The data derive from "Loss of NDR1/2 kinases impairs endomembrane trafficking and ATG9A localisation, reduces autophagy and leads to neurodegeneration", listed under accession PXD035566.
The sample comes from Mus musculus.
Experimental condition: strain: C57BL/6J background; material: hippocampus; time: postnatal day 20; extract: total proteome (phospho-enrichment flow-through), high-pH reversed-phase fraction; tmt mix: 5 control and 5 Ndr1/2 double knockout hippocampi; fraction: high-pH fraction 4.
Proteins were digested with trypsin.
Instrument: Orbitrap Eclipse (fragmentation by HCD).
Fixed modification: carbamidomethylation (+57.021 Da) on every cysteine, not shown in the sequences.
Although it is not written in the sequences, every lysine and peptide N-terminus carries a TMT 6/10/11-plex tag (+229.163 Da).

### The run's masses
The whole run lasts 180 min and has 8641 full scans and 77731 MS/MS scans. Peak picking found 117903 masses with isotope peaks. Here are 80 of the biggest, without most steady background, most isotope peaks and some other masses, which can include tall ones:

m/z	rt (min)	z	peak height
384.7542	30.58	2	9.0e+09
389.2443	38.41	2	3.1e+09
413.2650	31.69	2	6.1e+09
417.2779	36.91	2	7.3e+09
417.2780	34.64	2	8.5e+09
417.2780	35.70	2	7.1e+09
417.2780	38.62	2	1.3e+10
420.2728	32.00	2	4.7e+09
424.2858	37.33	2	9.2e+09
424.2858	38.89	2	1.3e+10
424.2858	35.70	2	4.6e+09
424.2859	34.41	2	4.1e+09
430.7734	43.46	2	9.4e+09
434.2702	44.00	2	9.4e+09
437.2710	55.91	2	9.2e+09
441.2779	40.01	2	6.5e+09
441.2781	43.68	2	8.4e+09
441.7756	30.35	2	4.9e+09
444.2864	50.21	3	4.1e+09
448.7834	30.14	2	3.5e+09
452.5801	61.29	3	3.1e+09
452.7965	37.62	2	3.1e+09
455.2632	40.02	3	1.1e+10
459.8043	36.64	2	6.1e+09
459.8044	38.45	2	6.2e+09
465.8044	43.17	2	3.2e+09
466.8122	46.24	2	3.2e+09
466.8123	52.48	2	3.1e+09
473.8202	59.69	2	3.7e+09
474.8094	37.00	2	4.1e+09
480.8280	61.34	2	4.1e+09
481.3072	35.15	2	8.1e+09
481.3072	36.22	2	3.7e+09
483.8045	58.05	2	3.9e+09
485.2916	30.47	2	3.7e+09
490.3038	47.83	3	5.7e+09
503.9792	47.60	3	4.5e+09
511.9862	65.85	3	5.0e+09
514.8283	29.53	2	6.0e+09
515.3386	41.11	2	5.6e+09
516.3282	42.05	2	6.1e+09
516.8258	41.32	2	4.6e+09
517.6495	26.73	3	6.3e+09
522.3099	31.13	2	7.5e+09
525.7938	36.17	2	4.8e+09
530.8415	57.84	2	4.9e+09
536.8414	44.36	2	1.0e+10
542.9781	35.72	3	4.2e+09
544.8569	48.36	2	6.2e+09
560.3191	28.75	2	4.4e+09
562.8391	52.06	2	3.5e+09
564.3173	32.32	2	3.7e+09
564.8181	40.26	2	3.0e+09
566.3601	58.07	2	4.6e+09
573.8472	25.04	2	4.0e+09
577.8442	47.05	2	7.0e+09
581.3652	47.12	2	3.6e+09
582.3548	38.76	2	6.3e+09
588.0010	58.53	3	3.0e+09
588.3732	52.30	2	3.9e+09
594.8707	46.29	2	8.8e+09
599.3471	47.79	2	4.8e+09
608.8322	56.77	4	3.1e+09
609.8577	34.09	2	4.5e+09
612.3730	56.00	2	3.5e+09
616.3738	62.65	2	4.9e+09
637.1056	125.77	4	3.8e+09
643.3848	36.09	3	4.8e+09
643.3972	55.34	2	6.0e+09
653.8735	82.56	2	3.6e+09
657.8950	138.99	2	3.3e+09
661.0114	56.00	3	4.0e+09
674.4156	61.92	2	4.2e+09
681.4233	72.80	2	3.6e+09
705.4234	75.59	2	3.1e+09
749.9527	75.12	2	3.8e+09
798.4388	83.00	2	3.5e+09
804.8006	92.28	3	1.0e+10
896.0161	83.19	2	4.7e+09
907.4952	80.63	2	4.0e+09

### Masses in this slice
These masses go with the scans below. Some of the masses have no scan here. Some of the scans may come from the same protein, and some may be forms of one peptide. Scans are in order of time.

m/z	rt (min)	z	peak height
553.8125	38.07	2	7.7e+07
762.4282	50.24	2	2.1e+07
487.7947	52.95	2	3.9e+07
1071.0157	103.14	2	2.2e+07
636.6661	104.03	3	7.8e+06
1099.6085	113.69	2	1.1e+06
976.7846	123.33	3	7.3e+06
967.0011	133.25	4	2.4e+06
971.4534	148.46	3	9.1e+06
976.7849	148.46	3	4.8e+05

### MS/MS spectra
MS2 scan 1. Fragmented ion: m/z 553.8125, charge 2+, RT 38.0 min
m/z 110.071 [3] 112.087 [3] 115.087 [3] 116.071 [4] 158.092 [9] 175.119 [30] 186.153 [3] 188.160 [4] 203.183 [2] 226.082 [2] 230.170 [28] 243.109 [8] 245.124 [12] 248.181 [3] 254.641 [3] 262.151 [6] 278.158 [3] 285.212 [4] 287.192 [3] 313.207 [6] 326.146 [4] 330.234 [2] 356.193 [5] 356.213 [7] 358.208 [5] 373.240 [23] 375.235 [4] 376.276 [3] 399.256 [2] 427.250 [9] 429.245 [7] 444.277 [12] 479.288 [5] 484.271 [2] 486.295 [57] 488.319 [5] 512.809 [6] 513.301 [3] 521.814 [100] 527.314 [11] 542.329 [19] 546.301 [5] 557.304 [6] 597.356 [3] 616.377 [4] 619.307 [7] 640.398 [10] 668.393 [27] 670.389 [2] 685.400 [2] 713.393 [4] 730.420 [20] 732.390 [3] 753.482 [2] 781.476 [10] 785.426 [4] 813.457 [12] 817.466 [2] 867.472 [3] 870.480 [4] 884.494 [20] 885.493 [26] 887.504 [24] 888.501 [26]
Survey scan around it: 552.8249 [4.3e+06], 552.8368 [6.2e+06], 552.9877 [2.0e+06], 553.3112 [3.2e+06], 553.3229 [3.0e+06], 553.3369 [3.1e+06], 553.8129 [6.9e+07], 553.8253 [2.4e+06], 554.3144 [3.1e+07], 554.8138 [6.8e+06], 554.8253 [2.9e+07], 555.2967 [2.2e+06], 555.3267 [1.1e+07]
Peak identities: y1+ 175.119 | y2+ 262.151 | y3+ 375.235 | y4+ 488.319 | y5+ 616.377 | y6+ 730.420 | b3+ 619.307 | b4+ 732.390 | y1-NH3+ 158.092 | y2-NH3+ 245.124 | y3-NH3+ 358.208 | y6-NH3+ 713.393 | b2-CH4SO+ 427.250 | b4-CH4SO+ 668.393 | b5-CH4SO+ 781.476 | prec-CH4SO++ 521.814 | imm R-NH3 112.087 | whole tag 230.170
Proposed peptides:
- M[+15.9949]NQLLSR | 0.99

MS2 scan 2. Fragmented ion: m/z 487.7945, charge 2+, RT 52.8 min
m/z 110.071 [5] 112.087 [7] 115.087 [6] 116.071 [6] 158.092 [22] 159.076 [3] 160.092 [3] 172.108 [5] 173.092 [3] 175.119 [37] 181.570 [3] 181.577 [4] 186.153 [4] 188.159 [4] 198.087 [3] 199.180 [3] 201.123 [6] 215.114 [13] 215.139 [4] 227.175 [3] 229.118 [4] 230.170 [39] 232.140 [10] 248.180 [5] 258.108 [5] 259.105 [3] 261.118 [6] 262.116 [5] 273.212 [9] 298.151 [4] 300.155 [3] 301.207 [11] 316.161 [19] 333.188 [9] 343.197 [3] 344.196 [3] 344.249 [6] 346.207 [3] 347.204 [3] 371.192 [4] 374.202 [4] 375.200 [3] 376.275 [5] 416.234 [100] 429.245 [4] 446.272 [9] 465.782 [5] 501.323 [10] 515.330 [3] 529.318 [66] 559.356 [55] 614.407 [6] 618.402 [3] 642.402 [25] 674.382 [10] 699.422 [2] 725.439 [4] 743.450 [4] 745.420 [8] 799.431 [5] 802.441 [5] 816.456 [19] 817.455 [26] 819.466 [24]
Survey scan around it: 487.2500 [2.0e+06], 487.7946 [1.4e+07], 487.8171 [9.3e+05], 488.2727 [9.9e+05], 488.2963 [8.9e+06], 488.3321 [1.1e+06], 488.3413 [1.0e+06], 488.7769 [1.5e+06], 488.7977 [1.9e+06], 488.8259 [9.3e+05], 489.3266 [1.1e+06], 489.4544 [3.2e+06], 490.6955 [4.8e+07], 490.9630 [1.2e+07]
Peak identities: y1+ 175.119 | y2+ 232.140 | y3+ 333.188 | y4+ 446.272 | y5+ 559.356 | y6+ 674.382 | b1+ 301.207 | b2+ 416.234 | b3+ 529.318 | b4+ 642.402 | b5+ 743.450 | y1-NH3+ 158.092 | y2-NH3+ 215.114 | y3-NH3+ 316.161 | y4-NH3+ 429.245 | b5-H2O+ 725.439 | a1+ 273.212 | a3+ 501.323 | a4+ 614.407 | internal TG 159.076 | internal II-CO 199.180 | internal DI-CO 201.123 | internal IT 215.139 | internal II 227.175 | internal DI 229.118 | imm R-NH3 112.087 | whole tag 230.170
Proposed peptides:
- ADIITGR | 0.99

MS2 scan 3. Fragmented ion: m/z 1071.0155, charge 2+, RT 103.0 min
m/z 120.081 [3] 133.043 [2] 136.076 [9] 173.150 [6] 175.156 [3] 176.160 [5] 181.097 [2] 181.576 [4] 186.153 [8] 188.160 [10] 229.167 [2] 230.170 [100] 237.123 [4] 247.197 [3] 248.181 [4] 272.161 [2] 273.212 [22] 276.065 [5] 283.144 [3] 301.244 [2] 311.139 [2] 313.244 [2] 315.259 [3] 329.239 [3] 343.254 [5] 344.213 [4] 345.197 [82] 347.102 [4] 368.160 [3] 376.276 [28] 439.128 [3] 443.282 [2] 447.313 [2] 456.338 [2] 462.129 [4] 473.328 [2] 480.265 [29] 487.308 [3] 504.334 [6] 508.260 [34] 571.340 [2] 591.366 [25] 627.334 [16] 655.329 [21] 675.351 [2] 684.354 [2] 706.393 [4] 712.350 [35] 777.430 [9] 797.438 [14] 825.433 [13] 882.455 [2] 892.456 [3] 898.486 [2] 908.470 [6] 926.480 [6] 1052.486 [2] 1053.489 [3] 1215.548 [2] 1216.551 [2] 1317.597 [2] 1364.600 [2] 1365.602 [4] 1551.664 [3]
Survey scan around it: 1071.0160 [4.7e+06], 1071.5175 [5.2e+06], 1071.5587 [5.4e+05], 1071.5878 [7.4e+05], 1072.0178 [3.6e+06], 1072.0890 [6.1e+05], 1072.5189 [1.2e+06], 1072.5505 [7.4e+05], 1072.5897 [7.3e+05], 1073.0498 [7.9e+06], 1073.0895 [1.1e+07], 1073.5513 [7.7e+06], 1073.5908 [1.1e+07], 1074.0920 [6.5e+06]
Peak identities: y1+ 376.276 | y2+ 504.334 | y3+ 591.366 | y4+ 706.393 | y5+ 777.430 | y6+ 892.456 | y7+ 1052.486 | y8+ 1215.548 | b1+ 345.197 | b2+ 508.260 | b3+ 655.329 | b4+ 712.350 | b5+ 825.433 | b6+ 926.480 | b9+ 1364.600 | y2-NH3+ 487.308 | b6-H2O+ 908.470 | a2+ 480.265 | a3+ 627.334 | a4+ 684.354 | a5+ 797.438 | a6+ 898.486 | internal GLT 272.161 | internal CD 276.065 | internal YF-CO 283.144 | internal YF 311.139 | internal CDA 347.102 | internal YFG 368.160 | internal YCD 439.128 | internal CDAD 462.129 | imm F 120.081 | imm C(cam) 133.043 | imm Y 136.076 | whole tag 230.170 | y7+ iso1 1053.489 | y8+ iso1 1216.551
Proposed peptides:
- DYFGLTYCDADSQK | 0.99

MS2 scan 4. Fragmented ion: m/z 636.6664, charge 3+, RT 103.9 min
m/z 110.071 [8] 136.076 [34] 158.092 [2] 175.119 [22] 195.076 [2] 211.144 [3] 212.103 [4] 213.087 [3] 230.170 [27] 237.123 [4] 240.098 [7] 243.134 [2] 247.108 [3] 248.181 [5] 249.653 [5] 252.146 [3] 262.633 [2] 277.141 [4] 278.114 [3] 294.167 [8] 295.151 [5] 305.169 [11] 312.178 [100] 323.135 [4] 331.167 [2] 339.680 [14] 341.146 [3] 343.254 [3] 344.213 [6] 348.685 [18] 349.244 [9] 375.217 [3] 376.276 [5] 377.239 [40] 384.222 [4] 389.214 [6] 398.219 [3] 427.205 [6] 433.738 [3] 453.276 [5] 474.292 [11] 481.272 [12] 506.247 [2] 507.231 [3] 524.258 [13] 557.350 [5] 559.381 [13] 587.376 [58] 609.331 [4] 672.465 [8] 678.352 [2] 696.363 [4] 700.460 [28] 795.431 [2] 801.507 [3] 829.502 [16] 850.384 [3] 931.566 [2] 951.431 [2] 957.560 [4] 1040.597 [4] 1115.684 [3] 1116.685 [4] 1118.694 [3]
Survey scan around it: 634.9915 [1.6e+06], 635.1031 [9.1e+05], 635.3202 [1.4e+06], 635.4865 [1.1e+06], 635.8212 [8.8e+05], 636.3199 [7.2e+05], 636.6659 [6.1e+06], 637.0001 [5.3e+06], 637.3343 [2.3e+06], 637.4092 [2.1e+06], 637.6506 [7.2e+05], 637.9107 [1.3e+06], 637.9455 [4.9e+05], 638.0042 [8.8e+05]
Peak identities: y1+ 175.119 | y2+ 312.178 | y3+ 427.205 | y4+ 524.258 | y4++ 262.633 | y6+ 850.384 | y7+ 951.431 | b1+ 377.239 | b2+ 474.292 | b3+ 587.376 | b4+ 700.460 | b5+ 829.502 | b6+ 957.560 | y1-NH3+ 158.092 | y2-H2O+ 294.167 | y2-NH3+ 295.151 | y4-H2O+ 506.247 | y4-NH3+ 507.231 | b7-H2O+ 1040.597 | a1+ 349.244 | a3+ 559.381 | a4+ 672.465 | a5+ 801.507 | internal PL 211.144 | internal PN[+0.9840] 213.087 | internal IE 243.134 | imm H 110.071 | imm Y 136.076 | whole tag 230.170
Proposed peptides:
- FPLIEQTYYPN[+0.9840]HR | 0.99

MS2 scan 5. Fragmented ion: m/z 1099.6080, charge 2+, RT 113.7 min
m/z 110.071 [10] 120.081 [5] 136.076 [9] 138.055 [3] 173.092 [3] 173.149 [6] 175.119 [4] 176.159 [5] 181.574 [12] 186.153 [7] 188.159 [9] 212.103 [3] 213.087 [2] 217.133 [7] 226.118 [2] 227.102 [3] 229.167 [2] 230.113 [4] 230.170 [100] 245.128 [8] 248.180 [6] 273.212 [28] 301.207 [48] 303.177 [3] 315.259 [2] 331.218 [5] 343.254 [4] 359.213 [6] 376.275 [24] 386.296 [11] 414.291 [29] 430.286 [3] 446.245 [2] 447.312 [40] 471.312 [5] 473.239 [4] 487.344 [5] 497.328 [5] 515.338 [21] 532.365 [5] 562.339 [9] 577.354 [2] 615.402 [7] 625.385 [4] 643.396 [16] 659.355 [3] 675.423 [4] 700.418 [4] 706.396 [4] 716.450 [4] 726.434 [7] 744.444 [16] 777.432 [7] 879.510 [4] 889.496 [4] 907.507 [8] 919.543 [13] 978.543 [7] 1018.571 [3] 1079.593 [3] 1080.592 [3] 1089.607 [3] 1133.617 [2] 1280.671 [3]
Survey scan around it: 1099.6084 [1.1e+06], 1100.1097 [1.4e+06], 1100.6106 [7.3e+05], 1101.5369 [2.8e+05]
Peak identities: y1+ 376.275 | y2+ 447.312 | y3+ 562.339 | y4+ 675.423 | y6+ 919.543 | b1+ 301.207 | b2+ 414.291 | b3+ 515.338 | b4+ 643.396 | b5+ 744.444 | b6+ 907.507 | b7+ 978.543 | b8+ 1079.593 | y2-NH3+ 430.286 | b3-H2O+ 497.328 | b4-H2O+ 625.385 | b5-H2O+ 726.434 | b6-H2O+ 889.496 | a1+ 273.212 | a2+ 386.296 | a3+ 487.344 | a4+ 615.402 | a5+ 716.450 | a6+ 879.510 | internal AT 173.092 | internal TQ-H2O 212.103 | internal PF-CO 217.133 | internal EP 227.102 | internal TQ 230.113 | internal PF 245.128 | internal PFID 473.239 | imm F 120.081 | imm Y 136.076 | whole tag 230.170 | b8+ iso1 1080.592
Proposed peptides:
- ALTQTYATAEPFIDAK | 0.99

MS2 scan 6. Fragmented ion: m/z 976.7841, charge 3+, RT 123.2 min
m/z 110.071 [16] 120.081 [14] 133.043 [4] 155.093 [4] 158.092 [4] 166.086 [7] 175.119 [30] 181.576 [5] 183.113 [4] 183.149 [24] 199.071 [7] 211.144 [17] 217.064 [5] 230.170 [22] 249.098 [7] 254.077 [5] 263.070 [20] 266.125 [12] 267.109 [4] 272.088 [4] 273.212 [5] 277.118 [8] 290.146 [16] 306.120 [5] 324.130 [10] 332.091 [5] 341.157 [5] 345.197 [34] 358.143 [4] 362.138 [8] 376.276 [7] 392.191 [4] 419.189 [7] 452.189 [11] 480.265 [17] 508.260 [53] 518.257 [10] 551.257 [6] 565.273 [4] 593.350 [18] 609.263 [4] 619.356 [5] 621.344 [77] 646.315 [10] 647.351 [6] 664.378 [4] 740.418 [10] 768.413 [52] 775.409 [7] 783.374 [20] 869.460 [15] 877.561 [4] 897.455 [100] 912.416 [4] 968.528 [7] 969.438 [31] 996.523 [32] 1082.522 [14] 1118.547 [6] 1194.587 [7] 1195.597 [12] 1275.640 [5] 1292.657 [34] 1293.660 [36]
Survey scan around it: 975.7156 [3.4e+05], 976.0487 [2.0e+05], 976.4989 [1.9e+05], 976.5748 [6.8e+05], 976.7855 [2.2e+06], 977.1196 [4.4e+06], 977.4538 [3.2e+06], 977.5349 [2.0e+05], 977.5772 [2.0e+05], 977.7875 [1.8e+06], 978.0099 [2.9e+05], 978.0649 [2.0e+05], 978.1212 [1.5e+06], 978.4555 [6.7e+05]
Peak identities: y1+ 175.119 | y2+ 290.146 | y3+ 419.189 | y4+ 518.257 | y5+ 646.315 | y6+ 783.374 | y6++ 392.191 | y7+ 912.416 | y8+ 969.438 | y9+ 1082.522 | y10+ 1195.597 | y11+ 1292.657 | b1+ 345.197 | b2+ 508.260 | b3+ 621.344 | b4+ 768.413 | b5+ 897.455 | b6+ 996.523 | y1-NH3+ 158.092 | y11-NH3+ 1275.640 | b8-CH4SO+ 1194.587 | a2+ 480.265 | a3+ 593.350 | a4+ 740.418 | a5+ 869.460 | a6+ 968.528 | internal PL-CO 183.149 | internal PL 211.144 | internal EH-H2O 249.098 | internal M[+15.9949]D 263.070 | internal HQ 266.125 | internal EH 267.109 | internal FE 277.118 | internal GEH-H2O 306.120 | internal GEH 324.130 | internal VM[+15.9949]D 362.138 | internal GEHQ 452.189 | internal PLIGEH 647.351 | imm H 110.071 | imm F 120.081 | imm C(cam) 133.043 | whole tag 230.170 | y11+ iso1 1293.660
Proposed peptides:
- DYIFEVM[+15.9949]DCSMPLIGEHQVEDR | 0.55
- DYIFEVMDCSM[+15.9949]PLIGEHQVEDR | 0.40
Positional isomers that this scan does not fully resolve.

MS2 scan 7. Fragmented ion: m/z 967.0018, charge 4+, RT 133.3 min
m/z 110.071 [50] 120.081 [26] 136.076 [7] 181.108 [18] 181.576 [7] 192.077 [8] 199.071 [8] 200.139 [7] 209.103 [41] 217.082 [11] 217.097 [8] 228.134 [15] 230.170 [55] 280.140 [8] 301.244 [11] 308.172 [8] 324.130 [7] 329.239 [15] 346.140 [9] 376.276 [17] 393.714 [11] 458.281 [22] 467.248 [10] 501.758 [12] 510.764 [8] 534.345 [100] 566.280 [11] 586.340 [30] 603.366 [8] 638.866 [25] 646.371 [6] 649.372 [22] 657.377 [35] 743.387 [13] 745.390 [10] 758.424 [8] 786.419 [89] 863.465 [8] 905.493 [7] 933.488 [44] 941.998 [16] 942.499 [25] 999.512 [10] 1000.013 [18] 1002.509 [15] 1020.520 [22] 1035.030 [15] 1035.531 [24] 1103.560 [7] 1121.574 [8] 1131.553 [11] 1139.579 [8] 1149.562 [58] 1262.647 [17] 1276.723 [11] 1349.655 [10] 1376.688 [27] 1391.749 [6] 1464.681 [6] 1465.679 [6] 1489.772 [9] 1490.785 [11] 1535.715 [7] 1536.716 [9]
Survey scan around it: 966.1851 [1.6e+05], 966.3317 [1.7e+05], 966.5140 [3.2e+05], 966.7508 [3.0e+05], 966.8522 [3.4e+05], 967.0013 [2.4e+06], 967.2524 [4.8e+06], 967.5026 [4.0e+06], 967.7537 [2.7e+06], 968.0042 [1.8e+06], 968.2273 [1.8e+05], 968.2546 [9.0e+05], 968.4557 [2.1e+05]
Peak identities: y1+ 376.276 | y3+ 534.345 | y4+ 649.372 | y9+ 1276.723 | y9++ 638.866 | y10+ 1391.749 | y15++ 941.998 | y16++ 999.512 | y17++ 1035.030 | y18++ 1103.560 | b1+ 329.239 | b2+ 458.281 | b3+ 586.340 | b4+ 657.377 | b5+ 786.419 | b6+ 933.488 | b7+ 1020.520 | b8+ 1149.562 | b9+ 1262.647 | b10+ 1376.688 | b11+ 1489.772 | b7-H2O+ 1002.509 | b8-H2O+ 1131.553 | a1+ 301.244 | a5+ 758.424 | a6+ 905.493 | a8+ 1121.574 | internal AH-CO 181.108 | internal SE-H2O 199.071 | internal LN-CO 200.139 | internal AH 209.103 | internal SE 217.082 | internal LN 228.134 | internal AHA 280.140 | internal VAH 308.172 | internal HAD 324.130 | imm H 110.071 | imm F 120.081 | imm Y 136.076 | whole tag 230.170 | y15++ iso1 942.499 | y16++ iso1 1000.013 | y17++ iso1 1035.531 | b11+ iso1 1490.785
Proposed peptides:
- VEQAEFSELNLVAHADGTYAVDMQVLRN[+0.9840]GTK | 0.98

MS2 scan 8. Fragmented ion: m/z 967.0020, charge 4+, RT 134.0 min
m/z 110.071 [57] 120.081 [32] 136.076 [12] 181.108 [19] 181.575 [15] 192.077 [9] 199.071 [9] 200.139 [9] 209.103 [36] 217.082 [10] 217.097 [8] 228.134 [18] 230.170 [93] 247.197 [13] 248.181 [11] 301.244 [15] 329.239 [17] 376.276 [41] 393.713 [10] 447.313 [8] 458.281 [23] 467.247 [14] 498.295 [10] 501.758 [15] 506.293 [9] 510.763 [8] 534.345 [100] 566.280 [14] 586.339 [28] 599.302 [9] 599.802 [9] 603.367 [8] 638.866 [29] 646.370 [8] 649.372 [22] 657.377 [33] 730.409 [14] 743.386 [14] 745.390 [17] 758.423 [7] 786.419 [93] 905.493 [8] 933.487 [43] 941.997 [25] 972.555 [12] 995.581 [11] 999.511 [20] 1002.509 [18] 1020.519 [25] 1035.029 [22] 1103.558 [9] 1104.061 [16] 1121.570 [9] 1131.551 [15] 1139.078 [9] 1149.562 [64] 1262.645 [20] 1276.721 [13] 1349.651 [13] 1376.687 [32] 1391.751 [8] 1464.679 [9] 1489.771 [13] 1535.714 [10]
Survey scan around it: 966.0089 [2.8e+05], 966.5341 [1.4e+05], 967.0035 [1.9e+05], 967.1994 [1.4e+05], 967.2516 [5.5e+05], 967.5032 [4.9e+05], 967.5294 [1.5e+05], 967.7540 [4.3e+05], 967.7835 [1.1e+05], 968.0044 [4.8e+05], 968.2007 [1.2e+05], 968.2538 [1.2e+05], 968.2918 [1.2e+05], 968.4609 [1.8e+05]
The same precursor as scan 7. Shared peaks include that scan's y4+, y9+, y9++, y10+, y15++, y16++, y17++ and y18++.
Peak identities: y1+ 376.276 | y3+ 534.345 | y4+ 649.372 | y9+ 1276.721 | y9++ 638.866 | y10+ 1391.751 | y15++ 941.997 | y16++ 999.511 | y17++ 1035.029 | y18++ 1103.558 | y19++ 1139.078 | b1+ 329.239 | b2+ 458.281 | b3+ 586.339 | b4+ 657.377 | b5+ 786.419 | b6+ 933.487 | b7+ 1020.519 | b8+ 1149.562 | b9+ 1262.645 | b10+ 1376.687 | b11+ 1489.771 | b7-H2O+ 1002.509 | b8-H2O+ 1131.551 | a1+ 301.244 | a5+ 758.423 | a6+ 905.493 | a8+ 1121.570 | internal AH-CO 181.108 | internal SE-H2O 199.071 | internal LN-CO 200.139 | internal AH 209.103 | internal SE 217.082 | internal LN 228.134 | imm H 110.071 | imm F 120.081 | imm Y 136.076 | whole tag 230.170 | y18++ iso1 1104.061
Proposed peptides:
- VEQAEFSELNLVAHADGTYAVDMQVLRN[+0.9840]GTK | 0.98

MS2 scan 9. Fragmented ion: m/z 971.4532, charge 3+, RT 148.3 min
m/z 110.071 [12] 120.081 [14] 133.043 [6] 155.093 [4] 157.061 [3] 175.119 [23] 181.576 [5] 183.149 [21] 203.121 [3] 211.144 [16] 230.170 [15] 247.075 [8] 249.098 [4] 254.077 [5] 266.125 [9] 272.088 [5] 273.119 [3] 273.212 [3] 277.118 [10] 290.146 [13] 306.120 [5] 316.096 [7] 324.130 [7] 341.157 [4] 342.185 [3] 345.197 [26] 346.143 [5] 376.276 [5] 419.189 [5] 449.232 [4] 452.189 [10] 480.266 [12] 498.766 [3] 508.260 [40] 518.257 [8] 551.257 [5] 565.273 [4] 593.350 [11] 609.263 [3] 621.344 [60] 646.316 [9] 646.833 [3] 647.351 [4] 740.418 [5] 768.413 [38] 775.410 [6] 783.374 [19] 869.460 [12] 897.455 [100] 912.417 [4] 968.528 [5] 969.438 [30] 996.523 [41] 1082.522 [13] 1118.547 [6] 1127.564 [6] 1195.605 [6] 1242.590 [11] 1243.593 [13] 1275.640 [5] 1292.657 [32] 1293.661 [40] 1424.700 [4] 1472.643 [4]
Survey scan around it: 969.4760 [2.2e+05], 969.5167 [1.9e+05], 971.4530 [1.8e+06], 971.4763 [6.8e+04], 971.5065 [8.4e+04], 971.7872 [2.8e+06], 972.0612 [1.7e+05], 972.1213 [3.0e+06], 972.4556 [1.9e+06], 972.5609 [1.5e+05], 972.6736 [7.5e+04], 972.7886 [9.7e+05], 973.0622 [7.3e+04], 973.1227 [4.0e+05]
Peak identities: y1+ 175.119 | y2+ 290.146 | y3+ 419.189 | y4+ 518.257 | y5+ 646.316 | y6+ 783.374 | y7+ 912.417 | y8+ 969.438 | y9+ 1082.522 | y10+ 1195.605 | y11+ 1292.657 | y11++ 646.833 | b1+ 345.197 | b2+ 508.260 | b3+ 621.344 | b4+ 768.413 | b5+ 897.455 | b6+ 996.523 | b7+ 1127.564 | b8+ 1242.590 | y2-NH3+ 273.119 | y11-NH3+ 1275.640 | a2+ 480.266 | a3+ 593.350 | a4+ 740.418 | a5+ 869.460 | a6+ 968.528 | internal PL-CO 183.149 | internal PL 211.144 | internal MD 247.075 | internal HQ 266.125 | internal FE 277.118 | internal GEH-H2O 306.120 | internal GEH 324.130 | internal MPL 342.185 | internal VMD 346.143 | internal GEHQ 452.189 | internal PLIGEH 647.351 | imm H 110.071 | imm F 120.081 | imm C(cam) 133.043 | whole tag 230.170 | b8+ iso1 1243.593 | y11+ iso1 1293.661
Proposed peptides:
- DYIFEVMDCSMPLIGEHQVEDR | 0.99

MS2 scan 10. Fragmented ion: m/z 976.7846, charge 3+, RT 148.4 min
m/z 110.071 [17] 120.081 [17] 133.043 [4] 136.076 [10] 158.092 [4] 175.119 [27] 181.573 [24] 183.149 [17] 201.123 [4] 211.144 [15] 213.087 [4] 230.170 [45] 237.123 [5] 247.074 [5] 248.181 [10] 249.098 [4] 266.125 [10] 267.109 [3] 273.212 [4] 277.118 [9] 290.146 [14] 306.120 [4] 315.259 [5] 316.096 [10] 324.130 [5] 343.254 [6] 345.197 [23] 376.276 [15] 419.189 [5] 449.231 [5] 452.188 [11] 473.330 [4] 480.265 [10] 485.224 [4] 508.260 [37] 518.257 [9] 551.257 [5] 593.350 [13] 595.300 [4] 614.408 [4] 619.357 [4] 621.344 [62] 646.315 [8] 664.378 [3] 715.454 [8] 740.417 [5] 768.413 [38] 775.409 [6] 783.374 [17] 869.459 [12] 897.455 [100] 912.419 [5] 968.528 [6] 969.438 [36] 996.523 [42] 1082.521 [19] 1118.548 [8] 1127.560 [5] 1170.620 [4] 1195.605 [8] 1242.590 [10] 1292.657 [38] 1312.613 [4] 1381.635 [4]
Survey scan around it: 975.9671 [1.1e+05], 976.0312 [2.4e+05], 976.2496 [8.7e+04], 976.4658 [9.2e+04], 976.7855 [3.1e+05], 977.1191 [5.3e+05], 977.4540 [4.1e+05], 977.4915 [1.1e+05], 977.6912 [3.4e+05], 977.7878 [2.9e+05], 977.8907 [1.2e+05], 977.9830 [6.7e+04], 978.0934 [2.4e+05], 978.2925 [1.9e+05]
Compared with scan 9, this peptide measures about 15.99 Da heavier. The peaks in common include scan 9's y4+, y5+, y6+, y7+, y8+, y9+, y10+ and y11+.
Peak identities: y1+ 175.119 | y2+ 290.146 | y3+ 419.189 | y4+ 518.257 | y5+ 646.315 | y6+ 783.374 | y7+ 912.419 | y8+ 969.438 | y8++ 485.224 | y9+ 1082.521 | y10+ 1195.605 | y11+ 1292.657 | b1+ 345.197 | b2+ 508.260 | b3+ 621.344 | b4+ 768.413 | b5+ 897.455 | b6+ 996.523 | b7+ 1127.560 | b8+ 1242.590 | y1-NH3+ 158.092 | a2+ 480.265 | a3+ 593.350 | a4+ 740.417 | a5+ 869.459 | a6+ 968.528 | internal PL-CO 183.149 | internal PL 211.144 | internal MD 247.074 | internal EH-H2O 249.098 | internal HQ 266.125 | internal EH 267.109 | internal FE 277.118 | internal GEH-H2O 306.120 | internal GEH 324.130 | internal GEHQ 452.188 | imm H 110.071 | imm F 120.081 | imm C(cam) 133.043 | imm Y 136.076 | whole tag 230.170
Proposed peptides:
- DYIFEVMDCSM[+15.9949]PLIGEHQVEDR | 0.99

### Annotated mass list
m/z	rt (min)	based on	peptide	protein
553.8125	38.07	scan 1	M[+15.9949]NQLLSR	Syn2
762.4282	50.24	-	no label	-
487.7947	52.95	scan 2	ADIITGR	Epb41l1
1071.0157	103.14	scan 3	DYFGLTYCDADSQK	a variant or close relative of Epb41l1
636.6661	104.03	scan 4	FPLIEQTYYPN[+0.9840]HR	Syn2
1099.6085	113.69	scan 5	ALTQTYATAEPFIDAK	Syn2
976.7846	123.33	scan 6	DYIFEVM[+15.9949]DCSMPLIGEHQVEDR (site uncertain)	Syn2
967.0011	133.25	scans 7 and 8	VEQAEFSELNLVAHADGTYAVDMQVLRN[+0.9840]GTK	Syn2
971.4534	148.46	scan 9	DYIFEVMDCSMPLIGEHQVEDR	Syn2
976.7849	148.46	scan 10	DYIFEVMDCSM[+15.9949]PLIGEHQVEDR	Syn2

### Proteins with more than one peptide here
- Scans 1, 4, 5, 6, 7, 8, 9 and 10: 5 peptides of Synapsin-2 (Syn2, Q64332). These scans cover residues 144-174, 245-257, 297-312, 383-404 and 415-421 of its 586 residues.
- Scans 2 and 3: 2 peptides of Band 4.1-like protein 1 (Epb41l1, Q9Z2H5) or of its close relatives.